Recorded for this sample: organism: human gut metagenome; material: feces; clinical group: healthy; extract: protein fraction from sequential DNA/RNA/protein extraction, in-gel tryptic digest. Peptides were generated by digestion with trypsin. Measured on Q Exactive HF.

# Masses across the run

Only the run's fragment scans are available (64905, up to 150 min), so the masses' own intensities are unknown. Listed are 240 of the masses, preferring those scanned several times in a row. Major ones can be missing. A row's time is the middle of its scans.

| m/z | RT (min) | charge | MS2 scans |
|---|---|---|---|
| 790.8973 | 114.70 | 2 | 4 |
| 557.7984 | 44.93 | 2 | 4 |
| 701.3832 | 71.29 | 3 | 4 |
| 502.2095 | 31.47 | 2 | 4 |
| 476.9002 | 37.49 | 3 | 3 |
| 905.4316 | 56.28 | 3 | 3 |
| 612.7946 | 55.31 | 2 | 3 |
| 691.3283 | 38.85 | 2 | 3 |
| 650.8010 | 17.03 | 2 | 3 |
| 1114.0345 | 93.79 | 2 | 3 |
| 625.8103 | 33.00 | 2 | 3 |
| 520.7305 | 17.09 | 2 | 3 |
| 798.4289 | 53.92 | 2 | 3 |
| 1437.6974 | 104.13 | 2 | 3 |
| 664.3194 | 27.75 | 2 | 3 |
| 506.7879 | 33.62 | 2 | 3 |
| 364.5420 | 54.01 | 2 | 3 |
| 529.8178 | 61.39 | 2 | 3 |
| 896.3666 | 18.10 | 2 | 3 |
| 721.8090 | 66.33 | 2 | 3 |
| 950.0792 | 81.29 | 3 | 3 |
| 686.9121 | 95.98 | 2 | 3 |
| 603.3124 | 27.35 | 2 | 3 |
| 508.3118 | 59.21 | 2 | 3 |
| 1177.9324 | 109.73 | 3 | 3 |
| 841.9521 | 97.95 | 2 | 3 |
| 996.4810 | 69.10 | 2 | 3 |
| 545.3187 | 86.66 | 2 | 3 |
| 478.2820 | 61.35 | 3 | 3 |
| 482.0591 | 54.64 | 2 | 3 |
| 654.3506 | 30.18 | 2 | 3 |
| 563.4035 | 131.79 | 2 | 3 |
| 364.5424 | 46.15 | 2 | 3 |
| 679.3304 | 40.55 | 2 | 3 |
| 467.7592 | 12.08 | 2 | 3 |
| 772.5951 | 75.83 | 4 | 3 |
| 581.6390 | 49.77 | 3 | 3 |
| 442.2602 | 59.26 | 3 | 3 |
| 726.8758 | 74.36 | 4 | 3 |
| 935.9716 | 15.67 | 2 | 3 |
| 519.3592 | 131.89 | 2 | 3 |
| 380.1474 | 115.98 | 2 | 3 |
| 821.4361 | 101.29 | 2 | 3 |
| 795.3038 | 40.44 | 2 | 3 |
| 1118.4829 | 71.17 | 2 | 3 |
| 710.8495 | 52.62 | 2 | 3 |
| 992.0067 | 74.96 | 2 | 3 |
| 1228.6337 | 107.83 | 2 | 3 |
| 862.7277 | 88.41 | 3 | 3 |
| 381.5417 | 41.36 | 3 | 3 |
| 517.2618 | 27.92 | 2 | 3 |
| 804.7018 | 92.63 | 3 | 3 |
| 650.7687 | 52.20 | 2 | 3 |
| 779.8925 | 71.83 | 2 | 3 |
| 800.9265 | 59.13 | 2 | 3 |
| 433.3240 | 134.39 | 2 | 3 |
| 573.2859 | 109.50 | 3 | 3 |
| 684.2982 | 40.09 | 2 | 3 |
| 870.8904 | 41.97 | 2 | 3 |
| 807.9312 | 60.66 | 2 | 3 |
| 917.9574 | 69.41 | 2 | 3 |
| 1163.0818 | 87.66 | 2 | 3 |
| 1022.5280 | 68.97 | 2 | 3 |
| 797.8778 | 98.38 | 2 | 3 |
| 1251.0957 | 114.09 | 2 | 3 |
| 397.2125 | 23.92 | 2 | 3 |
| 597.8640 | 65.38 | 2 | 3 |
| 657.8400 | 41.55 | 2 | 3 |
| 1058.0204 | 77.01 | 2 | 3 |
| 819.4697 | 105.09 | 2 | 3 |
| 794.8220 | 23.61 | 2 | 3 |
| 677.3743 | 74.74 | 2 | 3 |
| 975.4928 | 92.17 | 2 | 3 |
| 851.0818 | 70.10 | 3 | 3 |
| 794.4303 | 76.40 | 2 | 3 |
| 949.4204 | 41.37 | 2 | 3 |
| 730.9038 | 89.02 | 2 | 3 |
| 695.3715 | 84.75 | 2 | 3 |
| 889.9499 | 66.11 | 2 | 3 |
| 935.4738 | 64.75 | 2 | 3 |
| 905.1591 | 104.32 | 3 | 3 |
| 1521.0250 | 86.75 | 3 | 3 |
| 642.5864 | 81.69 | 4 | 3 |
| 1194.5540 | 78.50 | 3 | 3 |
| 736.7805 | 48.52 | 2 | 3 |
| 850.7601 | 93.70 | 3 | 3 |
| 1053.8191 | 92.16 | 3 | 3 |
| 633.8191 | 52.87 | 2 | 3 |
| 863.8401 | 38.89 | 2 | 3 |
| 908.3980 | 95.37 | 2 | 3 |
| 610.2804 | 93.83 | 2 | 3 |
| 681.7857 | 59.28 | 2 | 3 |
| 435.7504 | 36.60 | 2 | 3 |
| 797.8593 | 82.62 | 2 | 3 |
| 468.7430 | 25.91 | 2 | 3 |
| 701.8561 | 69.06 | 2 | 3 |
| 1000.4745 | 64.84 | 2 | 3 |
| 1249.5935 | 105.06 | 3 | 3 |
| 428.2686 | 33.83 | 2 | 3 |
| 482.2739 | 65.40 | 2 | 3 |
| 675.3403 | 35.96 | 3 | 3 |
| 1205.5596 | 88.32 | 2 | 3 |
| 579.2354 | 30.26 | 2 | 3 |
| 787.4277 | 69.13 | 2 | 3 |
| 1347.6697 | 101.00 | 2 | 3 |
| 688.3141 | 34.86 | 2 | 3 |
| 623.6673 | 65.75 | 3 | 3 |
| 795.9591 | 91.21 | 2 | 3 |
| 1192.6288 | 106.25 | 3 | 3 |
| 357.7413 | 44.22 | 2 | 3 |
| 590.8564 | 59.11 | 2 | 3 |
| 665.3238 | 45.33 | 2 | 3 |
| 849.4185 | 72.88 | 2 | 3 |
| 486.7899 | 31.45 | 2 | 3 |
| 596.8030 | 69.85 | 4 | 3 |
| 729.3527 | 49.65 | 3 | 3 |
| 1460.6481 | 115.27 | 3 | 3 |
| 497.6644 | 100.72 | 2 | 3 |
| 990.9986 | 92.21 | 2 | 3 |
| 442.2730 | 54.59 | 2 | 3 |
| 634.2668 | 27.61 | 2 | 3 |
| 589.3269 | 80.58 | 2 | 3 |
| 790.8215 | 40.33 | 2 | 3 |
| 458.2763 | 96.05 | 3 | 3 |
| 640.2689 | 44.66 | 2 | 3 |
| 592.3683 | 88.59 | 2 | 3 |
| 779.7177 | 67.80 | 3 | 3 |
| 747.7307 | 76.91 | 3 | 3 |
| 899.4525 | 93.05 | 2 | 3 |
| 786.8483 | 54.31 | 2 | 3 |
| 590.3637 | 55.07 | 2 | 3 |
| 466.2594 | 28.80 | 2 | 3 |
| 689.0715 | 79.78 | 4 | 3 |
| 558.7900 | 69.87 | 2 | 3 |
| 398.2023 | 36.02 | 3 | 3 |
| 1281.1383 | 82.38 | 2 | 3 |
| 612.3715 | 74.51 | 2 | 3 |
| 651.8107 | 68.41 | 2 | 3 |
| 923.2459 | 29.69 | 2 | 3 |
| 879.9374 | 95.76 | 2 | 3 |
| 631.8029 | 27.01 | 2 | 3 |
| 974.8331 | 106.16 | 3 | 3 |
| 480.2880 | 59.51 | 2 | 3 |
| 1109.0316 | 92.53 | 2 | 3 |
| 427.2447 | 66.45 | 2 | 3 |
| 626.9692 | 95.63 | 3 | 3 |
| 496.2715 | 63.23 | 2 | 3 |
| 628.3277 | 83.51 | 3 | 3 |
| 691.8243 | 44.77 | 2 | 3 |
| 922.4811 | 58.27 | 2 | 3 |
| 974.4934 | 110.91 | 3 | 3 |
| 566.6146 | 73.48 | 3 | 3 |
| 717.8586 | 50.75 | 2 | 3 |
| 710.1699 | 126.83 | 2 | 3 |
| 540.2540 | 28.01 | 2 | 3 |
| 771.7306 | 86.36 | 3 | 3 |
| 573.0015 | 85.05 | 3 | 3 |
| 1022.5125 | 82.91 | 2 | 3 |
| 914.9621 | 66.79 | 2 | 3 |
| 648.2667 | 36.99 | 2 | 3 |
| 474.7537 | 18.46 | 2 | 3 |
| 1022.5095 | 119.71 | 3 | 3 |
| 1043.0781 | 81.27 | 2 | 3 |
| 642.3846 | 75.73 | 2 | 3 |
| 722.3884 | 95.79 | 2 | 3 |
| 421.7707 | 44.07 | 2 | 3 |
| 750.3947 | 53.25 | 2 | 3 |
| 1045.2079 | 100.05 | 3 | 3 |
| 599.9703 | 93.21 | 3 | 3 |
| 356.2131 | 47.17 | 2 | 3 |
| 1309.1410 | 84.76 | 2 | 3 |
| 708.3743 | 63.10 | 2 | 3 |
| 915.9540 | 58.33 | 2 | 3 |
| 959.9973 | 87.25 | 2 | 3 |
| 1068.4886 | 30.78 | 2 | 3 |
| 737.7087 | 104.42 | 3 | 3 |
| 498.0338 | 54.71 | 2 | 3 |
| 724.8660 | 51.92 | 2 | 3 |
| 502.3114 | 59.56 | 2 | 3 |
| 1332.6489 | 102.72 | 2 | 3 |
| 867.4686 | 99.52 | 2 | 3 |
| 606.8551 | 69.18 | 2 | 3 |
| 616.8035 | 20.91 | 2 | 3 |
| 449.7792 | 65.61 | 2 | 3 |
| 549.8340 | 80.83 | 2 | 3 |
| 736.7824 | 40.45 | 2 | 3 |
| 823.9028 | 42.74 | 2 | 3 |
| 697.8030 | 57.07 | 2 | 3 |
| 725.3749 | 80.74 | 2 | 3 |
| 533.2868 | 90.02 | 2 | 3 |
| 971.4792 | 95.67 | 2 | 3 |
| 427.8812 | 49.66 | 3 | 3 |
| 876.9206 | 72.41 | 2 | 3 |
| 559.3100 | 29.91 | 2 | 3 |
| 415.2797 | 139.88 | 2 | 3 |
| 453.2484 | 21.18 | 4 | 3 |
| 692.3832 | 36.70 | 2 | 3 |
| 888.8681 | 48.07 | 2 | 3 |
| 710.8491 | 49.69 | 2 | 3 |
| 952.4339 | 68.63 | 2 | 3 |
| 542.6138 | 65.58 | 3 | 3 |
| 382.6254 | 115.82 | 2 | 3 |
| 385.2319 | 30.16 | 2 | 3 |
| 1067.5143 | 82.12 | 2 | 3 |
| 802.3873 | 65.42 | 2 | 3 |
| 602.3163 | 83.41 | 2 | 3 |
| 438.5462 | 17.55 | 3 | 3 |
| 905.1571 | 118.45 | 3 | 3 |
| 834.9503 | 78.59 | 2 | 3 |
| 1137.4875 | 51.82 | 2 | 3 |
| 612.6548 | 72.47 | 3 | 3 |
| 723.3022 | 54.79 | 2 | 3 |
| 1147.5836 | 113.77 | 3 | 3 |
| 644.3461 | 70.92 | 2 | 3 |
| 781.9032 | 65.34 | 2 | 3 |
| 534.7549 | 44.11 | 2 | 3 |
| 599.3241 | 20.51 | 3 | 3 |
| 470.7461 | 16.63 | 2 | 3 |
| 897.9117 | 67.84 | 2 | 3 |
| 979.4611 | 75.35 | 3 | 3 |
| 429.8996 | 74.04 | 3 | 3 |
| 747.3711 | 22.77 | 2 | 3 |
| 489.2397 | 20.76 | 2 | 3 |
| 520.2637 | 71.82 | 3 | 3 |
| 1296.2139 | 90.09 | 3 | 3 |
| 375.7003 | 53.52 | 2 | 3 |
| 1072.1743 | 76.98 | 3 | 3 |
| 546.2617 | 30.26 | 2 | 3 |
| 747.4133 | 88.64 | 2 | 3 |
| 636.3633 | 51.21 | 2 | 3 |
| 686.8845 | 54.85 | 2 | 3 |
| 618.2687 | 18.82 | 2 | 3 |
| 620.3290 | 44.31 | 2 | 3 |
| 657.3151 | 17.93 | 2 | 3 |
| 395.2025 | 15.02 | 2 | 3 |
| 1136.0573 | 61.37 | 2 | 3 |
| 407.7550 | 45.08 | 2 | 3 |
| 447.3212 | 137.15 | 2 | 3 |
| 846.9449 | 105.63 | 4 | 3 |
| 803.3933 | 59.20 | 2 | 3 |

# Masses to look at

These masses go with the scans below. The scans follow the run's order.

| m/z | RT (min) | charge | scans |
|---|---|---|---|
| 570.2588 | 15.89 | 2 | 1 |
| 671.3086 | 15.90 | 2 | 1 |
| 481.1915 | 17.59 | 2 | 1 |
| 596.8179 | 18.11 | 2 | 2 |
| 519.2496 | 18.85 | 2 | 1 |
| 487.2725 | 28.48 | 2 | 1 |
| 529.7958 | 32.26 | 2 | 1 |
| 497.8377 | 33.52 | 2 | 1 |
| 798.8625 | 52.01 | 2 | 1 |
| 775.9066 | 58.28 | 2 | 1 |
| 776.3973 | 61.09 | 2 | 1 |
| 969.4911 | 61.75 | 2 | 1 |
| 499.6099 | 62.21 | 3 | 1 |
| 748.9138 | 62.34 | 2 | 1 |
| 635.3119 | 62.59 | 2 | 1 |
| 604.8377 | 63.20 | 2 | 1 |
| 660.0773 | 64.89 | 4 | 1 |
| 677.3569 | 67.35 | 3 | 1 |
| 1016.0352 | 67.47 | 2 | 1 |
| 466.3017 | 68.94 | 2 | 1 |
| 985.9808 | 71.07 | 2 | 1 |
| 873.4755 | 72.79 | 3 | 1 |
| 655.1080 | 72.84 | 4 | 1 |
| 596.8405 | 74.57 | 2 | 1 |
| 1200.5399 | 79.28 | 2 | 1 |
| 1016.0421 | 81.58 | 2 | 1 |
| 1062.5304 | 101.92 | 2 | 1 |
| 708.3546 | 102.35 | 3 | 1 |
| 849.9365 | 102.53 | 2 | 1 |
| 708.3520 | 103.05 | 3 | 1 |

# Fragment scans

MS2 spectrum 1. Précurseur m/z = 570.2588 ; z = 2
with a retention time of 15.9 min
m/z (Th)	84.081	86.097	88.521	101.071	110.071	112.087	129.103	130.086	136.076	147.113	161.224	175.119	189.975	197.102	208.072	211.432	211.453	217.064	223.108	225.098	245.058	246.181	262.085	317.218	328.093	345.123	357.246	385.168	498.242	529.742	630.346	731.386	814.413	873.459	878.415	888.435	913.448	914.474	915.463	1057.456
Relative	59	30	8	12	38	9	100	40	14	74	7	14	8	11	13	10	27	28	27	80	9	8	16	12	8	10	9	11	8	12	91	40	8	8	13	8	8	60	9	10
Leading candidate: M(ox)NM(ox)TPSEAVK (prob. 99%)
Ions assigned: y1 = 147.113; y2 = 246.181; y3 = 317.218; y6 = 630.346; b2 = 262.085; y1-H2O = 129.103; y1-NH3 = 130.086; b2-NH3 = 245.058; b3-CH4SO = 345.123; imm K-NH3 = 84.081

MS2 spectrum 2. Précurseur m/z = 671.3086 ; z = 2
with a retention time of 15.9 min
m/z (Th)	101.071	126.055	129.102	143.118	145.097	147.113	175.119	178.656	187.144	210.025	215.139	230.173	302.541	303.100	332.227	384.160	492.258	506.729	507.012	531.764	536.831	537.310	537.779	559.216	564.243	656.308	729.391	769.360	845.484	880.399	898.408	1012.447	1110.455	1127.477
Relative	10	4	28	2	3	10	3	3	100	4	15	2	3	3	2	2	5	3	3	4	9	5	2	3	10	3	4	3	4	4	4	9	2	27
Leading candidate: TIDDQNYC(cam)GKK (prob. 99%)
Ions assigned: y1 = 147.113; y3 = 332.227; y4 = 492.258; y6 = 769.360; y8 = 1012.447; y8++ = 506.729; y9 = 1127.477; y9++ = 564.243; b2 = 215.139; y1-H2O = 129.102; y7-NH3 = 880.399; y9-NH3 = 1110.455; a2 = 187.144; imm Q = 101.071

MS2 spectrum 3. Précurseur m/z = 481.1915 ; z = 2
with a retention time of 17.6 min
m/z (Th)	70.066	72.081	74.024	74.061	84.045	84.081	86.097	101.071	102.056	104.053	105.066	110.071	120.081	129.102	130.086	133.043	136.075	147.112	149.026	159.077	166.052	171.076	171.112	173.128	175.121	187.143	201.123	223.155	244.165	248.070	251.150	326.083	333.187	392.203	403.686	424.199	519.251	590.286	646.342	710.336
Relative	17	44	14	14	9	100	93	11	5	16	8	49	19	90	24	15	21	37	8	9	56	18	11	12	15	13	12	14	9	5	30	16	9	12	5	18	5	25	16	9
Leading candidate: KGDTFSC(cam)M(ox) (prob. 45%)
Ions assigned: y1 = 166.052; y2 = 326.083; y1-CH4SO = 102.056; imm T = 74.061; imm K-NH3 = 84.081; imm M = 104.053; imm F = 120.081; imm C(cam) = 133.043

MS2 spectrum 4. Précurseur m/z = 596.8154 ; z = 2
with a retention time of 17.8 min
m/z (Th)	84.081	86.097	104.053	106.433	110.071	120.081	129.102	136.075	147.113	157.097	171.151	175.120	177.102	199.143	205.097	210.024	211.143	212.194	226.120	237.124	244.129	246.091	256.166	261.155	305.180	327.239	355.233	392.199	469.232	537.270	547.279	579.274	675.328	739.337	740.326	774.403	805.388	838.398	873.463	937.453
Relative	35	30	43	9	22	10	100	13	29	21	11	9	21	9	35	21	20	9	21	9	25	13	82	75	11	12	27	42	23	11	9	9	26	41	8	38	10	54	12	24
Leading candidate: VGVVVSDKM(ox)DK (prob. 99%)
Ions assigned: y1 = 147.113; y4 = 537.270; y6 = 739.337; y7 = 838.398; y8++ = 469.232; y10++ = 547.279; b2 = 157.097; b3 = 256.166; b4 = 355.233; y2-H2O = 244.129; y6-CH4SO = 675.328; y7-CH4SO = 774.403; y8-CH4SO = 873.463; a2 = 129.102; a4 = 327.239; int VV-CO = 171.151; int VV = 199.143; imm K-NH3 = 84.081; imm M = 104.053

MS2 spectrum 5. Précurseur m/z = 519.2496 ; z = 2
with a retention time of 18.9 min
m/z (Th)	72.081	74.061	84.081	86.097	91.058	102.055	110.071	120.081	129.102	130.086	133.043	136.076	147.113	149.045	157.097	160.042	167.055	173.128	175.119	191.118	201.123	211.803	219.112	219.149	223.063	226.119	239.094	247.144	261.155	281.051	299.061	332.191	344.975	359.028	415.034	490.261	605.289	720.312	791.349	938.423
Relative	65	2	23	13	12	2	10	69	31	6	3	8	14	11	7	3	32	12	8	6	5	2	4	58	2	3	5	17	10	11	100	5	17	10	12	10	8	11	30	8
Leading candidate: VFADDGTANK (prob. 99%)
Ions assigned: y1 = 147.113; y2 = 261.155; y3 = 332.191; y5 = 490.261; y6 = 605.289; y7 = 720.312; y8 = 791.349; y9 = 938.423; b2 = 247.144; y1-H2O = 129.102; y1-NH3 = 130.086; a2 = 219.149; int FA-CO = 191.118; int FA = 219.112; imm V = 72.081; imm T = 74.061; imm K-NH3 = 84.081; imm F = 120.081

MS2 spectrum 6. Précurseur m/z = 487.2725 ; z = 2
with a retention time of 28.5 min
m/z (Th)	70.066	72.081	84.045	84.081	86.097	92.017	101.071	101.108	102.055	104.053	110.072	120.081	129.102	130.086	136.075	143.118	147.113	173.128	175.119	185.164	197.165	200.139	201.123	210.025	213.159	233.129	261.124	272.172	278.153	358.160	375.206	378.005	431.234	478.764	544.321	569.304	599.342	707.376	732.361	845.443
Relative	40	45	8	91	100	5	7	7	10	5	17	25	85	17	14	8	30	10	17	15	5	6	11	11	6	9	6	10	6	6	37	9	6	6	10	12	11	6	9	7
Leading candidate: KLDEIPMK (prob. 90%)
Ions assigned: y1 = 147.113; y2 = 278.153; y3 = 375.206; y6 = 732.361; y7 = 845.443; b5 = 599.342; y1-H2O = 129.102; y1-NH3 = 130.086; y2-NH3 = 261.124; a1 = 101.108; prec-NH3++ = 478.764; int LDE = 358.160; imm P = 70.066; imm E-H2O = 84.045; imm K-NH3 = 84.081; imm L/I = 86.097; imm E = 102.055; imm M = 104.053

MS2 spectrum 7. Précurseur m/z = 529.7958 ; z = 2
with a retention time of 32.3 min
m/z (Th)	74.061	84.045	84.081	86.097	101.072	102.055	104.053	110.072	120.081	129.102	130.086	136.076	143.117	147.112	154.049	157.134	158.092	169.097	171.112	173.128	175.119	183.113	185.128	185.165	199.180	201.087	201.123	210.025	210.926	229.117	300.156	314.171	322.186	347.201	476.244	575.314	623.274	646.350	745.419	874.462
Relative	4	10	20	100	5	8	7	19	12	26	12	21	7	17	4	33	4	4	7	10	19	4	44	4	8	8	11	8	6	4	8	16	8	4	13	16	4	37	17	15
Leading candidate: LAEVAVETAR (prob. 99%)
Ions assigned: y1 = 175.119; y3 = 347.201; y4 = 476.244; y5 = 575.314; y6 = 646.350; y7 = 745.419; y8 = 874.462; b2 = 185.128; b3 = 314.171; y1-NH3 = 158.092; a2 = 157.134; int VA-CO = 143.117; int VA = 171.112; int AE = 201.087; int EV-CO = 201.123; int EV = 229.117; int AEV = 300.156; imm T = 74.061; imm E-H2O = 84.045; imm L/I = 86.097; imm E = 102.055

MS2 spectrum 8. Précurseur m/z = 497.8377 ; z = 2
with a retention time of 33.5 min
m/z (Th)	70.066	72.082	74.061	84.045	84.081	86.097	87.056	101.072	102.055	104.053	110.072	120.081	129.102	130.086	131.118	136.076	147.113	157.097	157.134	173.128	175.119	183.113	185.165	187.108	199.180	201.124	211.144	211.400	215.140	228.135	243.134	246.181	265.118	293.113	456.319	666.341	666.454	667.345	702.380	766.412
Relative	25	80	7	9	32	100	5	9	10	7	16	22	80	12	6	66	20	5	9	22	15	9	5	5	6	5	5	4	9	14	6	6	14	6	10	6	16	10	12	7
Leading candidate: SIKPLPIVK (prob. 99%)
Ions assigned: y1 = 147.113; y2 = 246.181; y4 = 456.319; y6 = 666.454; b2 = 201.124; y1-H2O = 129.102; y1-NH3 = 130.086; b2-H2O = 183.113; a2 = 173.128; int PL = 211.144; imm P = 70.066; imm V = 72.082; imm K-NH3 = 84.081; imm L/I = 86.097

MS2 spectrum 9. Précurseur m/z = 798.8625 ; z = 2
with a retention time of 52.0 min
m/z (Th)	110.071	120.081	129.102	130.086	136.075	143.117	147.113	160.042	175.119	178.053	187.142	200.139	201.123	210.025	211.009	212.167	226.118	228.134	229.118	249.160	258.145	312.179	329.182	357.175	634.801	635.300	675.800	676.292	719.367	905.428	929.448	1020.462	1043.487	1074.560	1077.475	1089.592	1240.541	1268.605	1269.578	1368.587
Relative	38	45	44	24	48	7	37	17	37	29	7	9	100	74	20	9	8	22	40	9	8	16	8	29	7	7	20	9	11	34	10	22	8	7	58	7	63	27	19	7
Leading candidate: DIQYGDGEMYLHR (prob. 99%)
Ions assigned: y1 = 175.119; y2 = 312.179; y5 = 719.367; y7 = 905.428; y8 = 1020.462; y9 = 1077.475; y10 = 1240.541; y11 = 1368.587; b2 = 229.118; b3 = 357.175; y11-H2O++ = 675.800; y11-NH3++ = 676.292; a2 = 201.123; a3 = 329.182; imm H = 110.071; imm Y = 136.075

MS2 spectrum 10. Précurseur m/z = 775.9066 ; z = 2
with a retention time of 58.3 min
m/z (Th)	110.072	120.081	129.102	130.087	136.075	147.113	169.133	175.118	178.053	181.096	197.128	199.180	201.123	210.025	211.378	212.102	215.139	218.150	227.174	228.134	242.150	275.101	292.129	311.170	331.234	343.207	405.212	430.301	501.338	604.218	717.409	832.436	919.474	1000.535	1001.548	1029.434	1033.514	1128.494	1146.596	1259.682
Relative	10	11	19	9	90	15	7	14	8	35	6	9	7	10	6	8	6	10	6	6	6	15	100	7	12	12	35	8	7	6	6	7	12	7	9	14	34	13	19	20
Leading candidate: YQLINSDSEAVLAK (prob. 99%)
Ions assigned: y1 = 147.113; y2 = 218.150; y3 = 331.234; y4 = 430.301; y5 = 501.338; y7 = 717.409; y8 = 832.436; y9 = 919.474; y10 = 1033.514; y11 = 1146.596; y12 = 1259.682; b2 = 292.129; b3 = 405.212; y1-H2O = 129.102; y1-NH3 = 130.087; y2-NH3 = 201.123; b2-NH3 = 275.101; int LI-CO = 199.180; int LI = 227.174; int IN = 228.134; int QL = 242.150; imm Y = 136.075

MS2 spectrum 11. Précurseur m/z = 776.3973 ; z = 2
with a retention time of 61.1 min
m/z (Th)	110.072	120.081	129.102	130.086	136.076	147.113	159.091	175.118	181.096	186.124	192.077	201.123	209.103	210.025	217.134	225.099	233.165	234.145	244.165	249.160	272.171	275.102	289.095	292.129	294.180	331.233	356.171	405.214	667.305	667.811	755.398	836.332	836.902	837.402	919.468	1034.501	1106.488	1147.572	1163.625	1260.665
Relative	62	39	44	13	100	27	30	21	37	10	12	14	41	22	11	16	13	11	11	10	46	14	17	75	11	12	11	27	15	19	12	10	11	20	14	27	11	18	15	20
Relative to scan 10, this peptide measures about 0.98 Da heavier. The peaks in common include scan 10's b2, b3, y1, y3 and y9. Shifted by that mass: that scan's y10 to 1034.501, y11 to 1147.572, y12 to 1260.665.
Leading candidate: YQLIN(deam)SDSEAVLAK (prob. 90%)
Ions assigned: y1 = 147.113; y3 = 331.233; y9 = 919.468; y10 = 1034.501; y11 = 1147.572; y12 = 1260.665; b2 = 292.129; b3 = 405.214; y1-H2O = 129.102; y1-NH3 = 130.086; y2-NH3 = 201.123; b2-NH3 = 275.102; imm Y = 136.076

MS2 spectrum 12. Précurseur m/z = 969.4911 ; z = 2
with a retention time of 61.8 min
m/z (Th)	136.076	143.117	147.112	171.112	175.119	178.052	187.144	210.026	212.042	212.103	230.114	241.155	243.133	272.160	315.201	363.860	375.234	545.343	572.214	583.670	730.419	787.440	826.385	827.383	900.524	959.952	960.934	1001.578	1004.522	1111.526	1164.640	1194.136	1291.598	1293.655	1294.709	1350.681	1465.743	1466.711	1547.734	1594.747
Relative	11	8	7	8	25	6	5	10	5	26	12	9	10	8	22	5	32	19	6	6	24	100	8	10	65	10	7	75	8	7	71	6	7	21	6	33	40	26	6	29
Leading candidate: ATGLEDGEYTLGGQAVTVR isolated at M+1 (prob. 99%)
Ions assigned: y1 = 175.119; y3 = 375.234; y5 = 545.343; y7 = 730.419; y8 = 787.440; y9 = 900.524; y10 = 1001.578; y11 = 1164.640; y12 = 1293.655; y13 = 1350.681; y14 = 1465.743; y15 = 1594.747; b3 = 230.114; b3-H2O = 212.103; int GL-CO = 143.117; int GL = 171.112; int LE = 243.133; int TGL = 272.160; imm Y = 136.076

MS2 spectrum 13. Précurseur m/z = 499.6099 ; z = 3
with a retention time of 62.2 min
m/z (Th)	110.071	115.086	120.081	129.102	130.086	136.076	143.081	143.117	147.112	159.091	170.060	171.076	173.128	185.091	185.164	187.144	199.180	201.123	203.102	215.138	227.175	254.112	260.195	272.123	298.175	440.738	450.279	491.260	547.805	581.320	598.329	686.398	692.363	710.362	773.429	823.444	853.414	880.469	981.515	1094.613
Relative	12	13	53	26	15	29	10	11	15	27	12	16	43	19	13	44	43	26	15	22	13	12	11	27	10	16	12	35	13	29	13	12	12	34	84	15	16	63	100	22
Leading candidate: LSTTITGLEMFRK (prob. 99%)
Ions assigned: y1 = 147.112; y3 = 450.279; y4 = 581.320; y5 = 710.362; y6 = 823.444; y7 = 880.469; y7++ = 440.738; y8 = 981.515; y8++ = 491.260; y9++ = 547.805; y10++ = 598.329; y12++ = 692.363; b2 = 201.123; y1-H2O = 129.102; y1-NH3 = 130.086; a2 = 173.128; int TT-H2O = 185.091; int TI-CO = 187.144; int TT = 203.102; int TI = 215.138; imm F = 120.081

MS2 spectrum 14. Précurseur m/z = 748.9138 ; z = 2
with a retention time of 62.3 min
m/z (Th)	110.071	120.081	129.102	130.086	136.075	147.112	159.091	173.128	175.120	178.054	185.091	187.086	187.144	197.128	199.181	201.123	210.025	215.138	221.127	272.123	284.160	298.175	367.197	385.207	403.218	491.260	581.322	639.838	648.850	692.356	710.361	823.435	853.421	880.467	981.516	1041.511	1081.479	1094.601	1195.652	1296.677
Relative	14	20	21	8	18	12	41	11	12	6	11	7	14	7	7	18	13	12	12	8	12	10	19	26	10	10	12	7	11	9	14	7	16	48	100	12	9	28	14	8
The same neutral mass as scan 13, at another charge and at about the same time. Recurring here: scan 13's y1, y4, y5, y6, y7, y8, y8++ and y12++.
Leading candidate: LSTTITGLEMFRK (prob. 99%)
Ions assigned: y1 = 147.112; y4 = 581.322; y5 = 710.361; y6 = 823.435; y7 = 880.467; y8 = 981.516; y8++ = 491.260; y9 = 1094.601; y10 = 1195.652; y11 = 1296.677; y11++ = 648.850; y12++ = 692.356; b2 = 201.123; b4 = 403.218; y1-H2O = 129.102; y1-NH3 = 130.086; y11-H2O++ = 639.838; b3-H2O = 284.160; b4-H2O = 385.207; a2 = 173.128; int TI-CO = 187.144; int TI-H2O = 197.128; int TI = 215.138; imm F = 120.081

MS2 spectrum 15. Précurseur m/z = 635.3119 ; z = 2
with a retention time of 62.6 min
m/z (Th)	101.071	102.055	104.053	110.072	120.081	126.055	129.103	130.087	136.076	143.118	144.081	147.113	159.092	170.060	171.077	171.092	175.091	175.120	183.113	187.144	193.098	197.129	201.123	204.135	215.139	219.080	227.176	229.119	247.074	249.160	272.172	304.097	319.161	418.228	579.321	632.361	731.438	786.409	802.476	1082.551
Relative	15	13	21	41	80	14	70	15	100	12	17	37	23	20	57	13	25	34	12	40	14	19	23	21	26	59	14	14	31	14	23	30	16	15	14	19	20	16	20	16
Leading candidate: DMGYAVTIVDGK isolated at M+1 (prob. 99%)
Ions assigned: y1 = 147.113; y2 = 204.135; y3 = 319.161; y4 = 418.228; y6 = 632.361; y7 = 731.438; y8 = 802.476; b2 = 247.074; b3 = 304.097; y1-H2O = 129.103; y1-NH3 = 130.087; a2 = 219.080; imm M = 104.053; imm Y = 136.076

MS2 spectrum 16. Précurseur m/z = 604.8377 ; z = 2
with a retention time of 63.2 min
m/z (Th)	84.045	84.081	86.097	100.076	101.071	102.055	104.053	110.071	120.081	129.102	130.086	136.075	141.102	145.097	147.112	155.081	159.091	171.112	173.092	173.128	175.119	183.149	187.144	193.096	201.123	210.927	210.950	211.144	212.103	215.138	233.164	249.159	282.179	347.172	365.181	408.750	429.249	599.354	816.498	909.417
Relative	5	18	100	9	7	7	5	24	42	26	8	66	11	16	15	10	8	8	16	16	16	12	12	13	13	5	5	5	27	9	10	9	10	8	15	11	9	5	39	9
Leading candidate: ATGYPLAFVAAK (prob. 90%)
Ions assigned: y1 = 147.112; y8 = 816.498; y8++ = 408.750; b2 = 173.092; y1-H2O = 129.102; y1-NH3 = 130.086; y2-NH3 = 201.123; b2-H2O = 155.081; b3-H2O = 212.103; a2 = 145.097; int VA = 171.112; int PL-CO = 183.149; int PL = 211.144; int PLA = 282.179; int PLAF = 429.249; int PLAFVA = 599.354; imm K-NH3 = 84.081; imm L/I = 86.097; imm F = 120.081; imm Y = 136.075

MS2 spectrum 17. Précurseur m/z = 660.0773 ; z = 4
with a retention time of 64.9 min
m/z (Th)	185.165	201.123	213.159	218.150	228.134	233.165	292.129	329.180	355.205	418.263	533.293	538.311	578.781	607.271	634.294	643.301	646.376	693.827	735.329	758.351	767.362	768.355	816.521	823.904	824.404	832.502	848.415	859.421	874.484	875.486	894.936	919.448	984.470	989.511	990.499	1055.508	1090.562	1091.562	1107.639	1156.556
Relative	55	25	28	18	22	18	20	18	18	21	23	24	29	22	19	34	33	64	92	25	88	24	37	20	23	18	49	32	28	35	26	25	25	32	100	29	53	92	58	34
Leading candidate: KEGYEQIAAIFTETADQEKEHAK isolated at M+1 (prob. 99%)
Ions assigned: y2 = 218.150; y3 = 355.205; y8 = 984.470; y9 = 1055.508; y10 = 1156.556; y10++ = 578.781; y11++ = 643.301; y12++ = 693.827; y13++ = 767.362; y14++ = 823.904; y15++ = 859.421; y16++ = 894.936; b5 = 607.271; b6 = 735.329; b7 = 848.415; b8 = 919.448; b9 = 990.499; y2-NH3 = 201.123; y11-H2O++ = 634.294; y13-H2O++ = 758.351; y14++ M+1 = 824.404

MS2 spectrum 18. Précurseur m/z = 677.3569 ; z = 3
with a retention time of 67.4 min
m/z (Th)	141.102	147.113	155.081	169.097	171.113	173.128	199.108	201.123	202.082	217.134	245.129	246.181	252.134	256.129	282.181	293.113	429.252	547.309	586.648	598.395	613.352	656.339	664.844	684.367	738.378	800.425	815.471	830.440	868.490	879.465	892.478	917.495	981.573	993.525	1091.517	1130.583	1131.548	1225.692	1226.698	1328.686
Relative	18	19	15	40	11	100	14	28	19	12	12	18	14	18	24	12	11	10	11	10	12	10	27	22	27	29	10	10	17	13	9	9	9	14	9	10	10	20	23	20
Leading candidate: ATTPAIFPTHTEAFAEVVK (prob. 99%)
Ions assigned: y1 = 147.113; y2 = 246.181; y3++ = 173.128; y8 = 892.478; y9 = 993.525; y10 = 1130.583; y12 = 1328.686; y12++ = 664.844; y13++ = 738.378; y15++ = 830.440; b2-H2O = 155.081; b3-H2O = 256.129; b7-H2O = 684.367; int PA-CO = 141.102; int PA = 169.097; int TP-CO = 171.113; int TP = 199.108; int FP-CO = 217.134; int FP = 245.129; int PAI = 282.181; int PAIF = 429.252

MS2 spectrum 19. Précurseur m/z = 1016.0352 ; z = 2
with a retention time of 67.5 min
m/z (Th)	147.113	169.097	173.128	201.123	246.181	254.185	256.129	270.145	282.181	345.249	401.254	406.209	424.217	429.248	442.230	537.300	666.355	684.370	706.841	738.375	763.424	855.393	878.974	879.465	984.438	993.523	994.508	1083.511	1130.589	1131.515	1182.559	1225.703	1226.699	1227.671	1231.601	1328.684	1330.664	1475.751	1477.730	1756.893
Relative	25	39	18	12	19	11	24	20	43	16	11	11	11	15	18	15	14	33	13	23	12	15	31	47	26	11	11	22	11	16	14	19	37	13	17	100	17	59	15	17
Leading candidate: ATTPAIFPTHTEAFAEVVK isolated at M+1 (prob. 99%)
Ions assigned: y1 = 147.113; y2 = 246.181; y3 = 345.249; y9 = 993.523; y10 = 1130.589; y12 = 1328.684; y13 = 1475.751; y13++ = 738.375; y16++ = 878.974; b5 = 442.230; b3-H2O = 256.129; b5-H2O = 424.217; b6-H2O = 537.300; b7-H2O = 684.370; int PA = 169.097; int TPA = 270.145; int PAI = 282.181; int PAIF = 429.248

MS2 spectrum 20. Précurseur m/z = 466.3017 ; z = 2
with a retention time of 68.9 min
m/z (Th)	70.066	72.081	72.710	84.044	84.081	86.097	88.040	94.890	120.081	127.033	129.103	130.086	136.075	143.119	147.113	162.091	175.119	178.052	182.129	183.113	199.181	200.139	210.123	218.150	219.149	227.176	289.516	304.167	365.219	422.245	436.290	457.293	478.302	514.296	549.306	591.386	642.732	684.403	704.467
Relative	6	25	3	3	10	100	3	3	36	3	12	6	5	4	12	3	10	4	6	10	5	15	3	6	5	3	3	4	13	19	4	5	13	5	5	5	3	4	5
Leading candidate: QVLLLFAK (prob. 95%)
Ions assigned: y1 = 147.113; y2 = 218.150; y3 = 365.219; y4 = 478.302; y5 = 591.386; y6 = 704.467; y1-H2O = 129.103; y1-NH3 = 130.086; b2-H2O = 210.123; b4-H2O = 436.290; a2 = 200.139; prec-H2O++ = 457.293; int LL-CO = 199.181; int LL = 227.176; imm V = 72.081; imm Q-NH3 = 84.044; imm K-NH3 = 84.081; imm L/I = 86.097; imm F = 120.081

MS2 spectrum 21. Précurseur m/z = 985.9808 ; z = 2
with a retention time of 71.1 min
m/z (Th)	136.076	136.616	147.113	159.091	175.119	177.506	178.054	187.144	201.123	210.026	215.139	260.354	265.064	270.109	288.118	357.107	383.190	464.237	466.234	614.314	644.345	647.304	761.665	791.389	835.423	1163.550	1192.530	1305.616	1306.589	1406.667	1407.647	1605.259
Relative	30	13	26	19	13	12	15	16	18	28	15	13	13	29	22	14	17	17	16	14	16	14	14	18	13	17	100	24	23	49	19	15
Leading candidate: GETLYTIGTDQQQAWMK isolated at M+1 (prob. 90%)
Ions assigned: y1 = 147.113; y3 = 464.237; y6 = 791.389; y10 = 1192.530; y11 = 1305.616; y12 = 1406.667; b3 = 288.118; b8 = 835.423; b3-H2O = 270.109; b4-H2O = 383.190; b6-H2O = 647.304; int TL-CO = 187.144; int TL = 215.139; imm Y = 136.076; imm W = 159.091

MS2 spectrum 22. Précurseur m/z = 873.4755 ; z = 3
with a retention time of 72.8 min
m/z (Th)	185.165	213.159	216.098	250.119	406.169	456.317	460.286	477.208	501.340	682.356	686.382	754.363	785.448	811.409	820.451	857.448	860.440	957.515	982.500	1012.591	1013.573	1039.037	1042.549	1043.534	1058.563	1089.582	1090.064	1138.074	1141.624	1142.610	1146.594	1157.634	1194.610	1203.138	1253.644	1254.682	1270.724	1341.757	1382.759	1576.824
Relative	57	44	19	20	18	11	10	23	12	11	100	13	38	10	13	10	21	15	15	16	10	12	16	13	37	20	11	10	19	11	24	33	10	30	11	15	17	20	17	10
Leading candidate: IVLNTISYHGHGAIENIVPELTAR isolated at M+1 (prob. 99%)
Ions assigned: y4 = 460.286; y6 = 686.382; y7 = 785.448; y9 = 1012.591; y10 = 1141.624; y11 = 1254.682; y13 = 1382.759; y15 = 1576.824; y16++ = 857.448; y18++ = 982.500; y19++ = 1039.037; y20++ = 1089.582; y21++ = 1146.594; y22++ = 1203.138; b2 = 213.159; b13++ = 682.356; b16++ = 860.440; y21-NH3++ = 1138.074; y22-NH3++ = 1194.610; b18-H2O++ = 957.515; a2 = 185.165; int NT = 216.098

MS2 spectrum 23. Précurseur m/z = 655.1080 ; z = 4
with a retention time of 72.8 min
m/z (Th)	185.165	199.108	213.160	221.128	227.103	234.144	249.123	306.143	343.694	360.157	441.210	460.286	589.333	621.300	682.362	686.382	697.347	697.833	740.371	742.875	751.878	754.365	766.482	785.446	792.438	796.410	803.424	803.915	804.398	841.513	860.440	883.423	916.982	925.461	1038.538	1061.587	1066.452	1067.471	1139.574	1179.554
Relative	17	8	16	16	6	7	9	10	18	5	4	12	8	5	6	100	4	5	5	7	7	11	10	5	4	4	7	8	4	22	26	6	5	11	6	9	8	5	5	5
Leading candidate: IVLNTISYHGHGAIENIVPELTAR (prob. 90%)
Ions assigned: y4 = 460.286; y5 = 589.333; y6 = 686.382; y6++ = 343.694; y7 = 785.446; b2 = 213.160; b13++ = 682.362; b15++ = 803.424; b16++ = 860.440; b17++ = 916.982; a2 = 185.165; int PE-CO = 199.108; int PE = 227.103

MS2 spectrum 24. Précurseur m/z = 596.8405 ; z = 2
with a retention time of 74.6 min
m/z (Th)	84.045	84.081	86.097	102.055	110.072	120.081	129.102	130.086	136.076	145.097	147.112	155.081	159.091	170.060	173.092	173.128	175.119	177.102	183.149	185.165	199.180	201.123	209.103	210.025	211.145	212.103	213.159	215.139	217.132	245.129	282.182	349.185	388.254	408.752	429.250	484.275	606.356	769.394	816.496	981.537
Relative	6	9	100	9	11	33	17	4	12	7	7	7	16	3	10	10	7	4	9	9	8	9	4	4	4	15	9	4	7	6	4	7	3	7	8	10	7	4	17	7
Leading candidate: ATGFPLAFVAAK (prob. 90%)
Ions assigned: y1 = 147.112; y4 = 388.254; y6 = 606.356; y8 = 816.496; y8++ = 408.752; b2 = 173.092; y1-H2O = 129.102; y1-NH3 = 130.086; y2-NH3 = 201.123; b2-H2O = 155.081; b3-H2O = 212.103; a2 = 145.097; int PL-CO = 183.149; int PL = 211.145; int FP-CO = 217.132; int FP = 245.129; int PLA = 282.182; int FPLA = 429.250; imm K-NH3 = 84.081; imm L/I = 86.097; imm F = 120.081

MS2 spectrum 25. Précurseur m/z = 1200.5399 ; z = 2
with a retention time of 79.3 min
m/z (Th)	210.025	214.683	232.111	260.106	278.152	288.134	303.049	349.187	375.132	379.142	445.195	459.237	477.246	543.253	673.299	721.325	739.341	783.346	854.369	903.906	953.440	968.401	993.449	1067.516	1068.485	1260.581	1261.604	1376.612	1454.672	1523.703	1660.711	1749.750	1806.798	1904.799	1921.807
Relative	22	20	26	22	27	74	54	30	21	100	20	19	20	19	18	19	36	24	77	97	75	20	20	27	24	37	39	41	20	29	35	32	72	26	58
Leading candidate: FAC(cam)VDGPEFDGHLVDFDQAMK isolated at M+2 (prob. 90%)
Ions assigned: y2 = 278.152; y3 = 349.187; y4 = 477.246; y6 = 739.341; y7 = 854.369; y8 = 953.440; y11 = 1260.581; b3 = 379.142; b16 = 1806.798; b16++ = 903.906; b17 = 1921.807; y4-H2O = 459.237; y6-H2O = 721.325; int C(cam)V-CO = 232.111; int C(cam)V = 260.106; int C(cam)VD = 375.132

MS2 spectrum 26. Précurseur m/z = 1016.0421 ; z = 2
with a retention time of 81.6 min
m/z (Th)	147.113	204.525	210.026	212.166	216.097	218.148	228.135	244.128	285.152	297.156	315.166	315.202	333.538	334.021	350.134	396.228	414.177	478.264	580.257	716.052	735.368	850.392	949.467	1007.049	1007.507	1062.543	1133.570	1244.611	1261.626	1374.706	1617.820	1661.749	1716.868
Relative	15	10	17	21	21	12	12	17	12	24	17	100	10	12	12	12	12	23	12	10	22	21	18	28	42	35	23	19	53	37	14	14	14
Leading candidate: QSVVDKIQALVDAGEYPAK (prob. 99%)
Ions assigned: y1 = 147.113; y2 = 218.148; y3 = 315.202; y4 = 478.264; y7 = 735.368; y8 = 850.392; y9 = 949.467; y10 = 1062.543; y11 = 1133.570; y12 = 1261.626; y13 = 1374.706; y15 = 1617.820; b2 = 216.097; b3 = 315.166; b16 = 1716.868; y12-NH3 = 1244.611; b3-H2O = 297.156; b4-H2O = 396.228; prec-H2O++ = 1007.049; int DK = 244.128; int GEY = 350.134

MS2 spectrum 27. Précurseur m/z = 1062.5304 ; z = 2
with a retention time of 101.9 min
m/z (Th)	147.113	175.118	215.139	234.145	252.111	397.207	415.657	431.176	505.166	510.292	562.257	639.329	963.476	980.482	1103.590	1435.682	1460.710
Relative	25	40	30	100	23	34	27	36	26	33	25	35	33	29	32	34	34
Leading candidate: SDIDYEVAEHLIVELYSK isolated at M+1 (prob. 90%)
Ions assigned: y1 = 147.113; y2 = 234.145; y3 = 397.207; y4 = 510.292; y5 = 639.329; b4 = 431.176

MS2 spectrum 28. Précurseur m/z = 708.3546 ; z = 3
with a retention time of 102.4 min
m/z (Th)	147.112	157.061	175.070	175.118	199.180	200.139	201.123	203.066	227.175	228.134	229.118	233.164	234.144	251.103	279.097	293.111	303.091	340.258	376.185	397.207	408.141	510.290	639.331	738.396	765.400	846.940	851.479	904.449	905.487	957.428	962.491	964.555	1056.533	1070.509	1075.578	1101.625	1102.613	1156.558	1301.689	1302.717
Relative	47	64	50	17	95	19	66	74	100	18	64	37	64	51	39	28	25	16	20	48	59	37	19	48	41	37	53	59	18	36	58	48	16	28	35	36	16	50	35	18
Leading candidate: SDIDYEVAEHLIVELYSK (prob. 99%)
Ions assigned: y1 = 147.112; y2 = 234.144; y3 = 397.207; y4 = 510.290; y5 = 639.331; y6 = 738.396; y7 = 851.479; y8 = 964.555; y9 = 1101.625; y11 = 1301.689; y13++ = 765.400; y14++ = 846.940; y15++ = 904.449; b2 = 203.066; a2 = 175.070; int LI-CO = 199.180; int DI-CO = 201.123; int LI = 227.175; int DI = 229.118; int YS = 251.103; int DY = 279.097; int YE = 293.111; int DYE = 408.141

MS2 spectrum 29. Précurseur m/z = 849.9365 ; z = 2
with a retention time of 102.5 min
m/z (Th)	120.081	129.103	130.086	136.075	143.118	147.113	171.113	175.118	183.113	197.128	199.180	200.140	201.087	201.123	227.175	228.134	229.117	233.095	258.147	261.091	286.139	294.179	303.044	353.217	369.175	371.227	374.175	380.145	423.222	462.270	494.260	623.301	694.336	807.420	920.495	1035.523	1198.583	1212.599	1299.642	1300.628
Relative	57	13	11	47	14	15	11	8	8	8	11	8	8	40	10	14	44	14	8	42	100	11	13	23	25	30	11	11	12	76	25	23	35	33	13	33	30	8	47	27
Leading candidate: IDGLTYDIIAEAFEK isolated at M+1 (prob. 99%)
Ions assigned: y1 = 147.113; y3 = 423.222; y4 = 494.260; y5 = 623.301; y6 = 694.336; y7 = 807.420; y8 = 920.495; y9 = 1035.523; y10 = 1198.583; y11 = 1299.642; b2 = 229.117; b3 = 286.139; y1-H2O = 129.103; y1-NH3 = 130.086; a2 = 201.123; a3 = 258.147; int GL-CO = 143.118; int GL = 171.113; int II-CO = 199.180; int AE = 201.087; int II = 227.175; int TYD = 380.145; imm F = 120.081; imm Y = 136.075

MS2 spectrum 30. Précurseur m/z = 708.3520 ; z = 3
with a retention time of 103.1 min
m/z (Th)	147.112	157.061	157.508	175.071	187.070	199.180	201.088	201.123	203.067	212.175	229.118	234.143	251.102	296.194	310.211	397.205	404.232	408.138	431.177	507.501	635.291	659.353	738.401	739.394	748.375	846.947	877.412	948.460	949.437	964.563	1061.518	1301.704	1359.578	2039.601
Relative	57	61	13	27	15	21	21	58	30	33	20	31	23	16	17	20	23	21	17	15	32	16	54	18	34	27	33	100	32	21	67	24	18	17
Same precursor as scan 28. The peaks in common include that scan's b2, y1, y2, y3, y6, y8, y11 and y14++.
Leading candidate: SDIDYEVAEHLIVELYSK (prob. 90%)
Ions assigned: y1 = 147.112; y2 = 234.143; y3 = 397.205; y6 = 738.401; y8 = 964.563; y11 = 1301.704; y14++ = 846.947; b2 = 203.067; b4 = 431.177; a2 = 175.071; int DYE = 408.138

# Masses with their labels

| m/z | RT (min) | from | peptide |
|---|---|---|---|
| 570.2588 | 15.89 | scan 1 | M(ox)NM(ox)TPSEAVK |
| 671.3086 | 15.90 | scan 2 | TIDDQNYC(cam)GKK |
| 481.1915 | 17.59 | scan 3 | KGDTFSC(cam)M(ox) (only a guess) |
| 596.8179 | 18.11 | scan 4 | VGVVVSDKM(ox)DK |
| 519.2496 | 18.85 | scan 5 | VFADDGTANK |
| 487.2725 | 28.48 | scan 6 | KLDEIPMK |
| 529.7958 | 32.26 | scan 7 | LAEVAVETAR |
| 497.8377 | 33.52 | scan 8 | SIKPLPIVK |
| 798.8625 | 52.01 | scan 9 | DIQYGDGEMYLHR |
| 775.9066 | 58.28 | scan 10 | YQLINSDSEAVLAK |
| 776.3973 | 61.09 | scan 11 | YQLIN(deam)SDSEAVLAK |
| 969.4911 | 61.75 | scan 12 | ATGLEDGEYTLGGQAVTVR isolated at M+1 |
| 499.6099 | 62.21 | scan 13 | LSTTITGLEMFRK |
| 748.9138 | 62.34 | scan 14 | LSTTITGLEMFRK |
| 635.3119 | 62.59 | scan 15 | DMGYAVTIVDGK isolated at M+1 |
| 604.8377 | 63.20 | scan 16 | ATGYPLAFVAAK |
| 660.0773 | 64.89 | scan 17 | KEGYEQIAAIFTETADQEKEHAK isolated at M+1 |
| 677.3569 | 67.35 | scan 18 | ATTPAIFPTHTEAFAEVVK |
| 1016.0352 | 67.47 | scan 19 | ATTPAIFPTHTEAFAEVVK isolated at M+1 |
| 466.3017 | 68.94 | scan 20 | QVLLLFAK |
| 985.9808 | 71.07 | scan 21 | GETLYTIGTDQQQAWMK isolated at M+1 |
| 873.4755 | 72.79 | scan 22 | IVLNTISYHGHGAIENIVPELTAR isolated at M+1 |
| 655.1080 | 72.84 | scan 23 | IVLNTISYHGHGAIENIVPELTAR |
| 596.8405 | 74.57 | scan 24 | ATGFPLAFVAAK |
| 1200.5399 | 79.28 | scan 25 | FAC(cam)VDGPEFDGHLVDFDQAMK isolated at M+2 |
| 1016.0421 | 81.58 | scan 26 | QSVVDKIQALVDAGEYPAK |
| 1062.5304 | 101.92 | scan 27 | SDIDYEVAEHLIVELYSK isolated at M+1 |
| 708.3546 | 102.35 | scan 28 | SDIDYEVAEHLIVELYSK |
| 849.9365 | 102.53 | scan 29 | IDGLTYDIIAEAFEK isolated at M+1 |
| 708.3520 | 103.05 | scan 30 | SDIDYEVAEHLIVELYSK |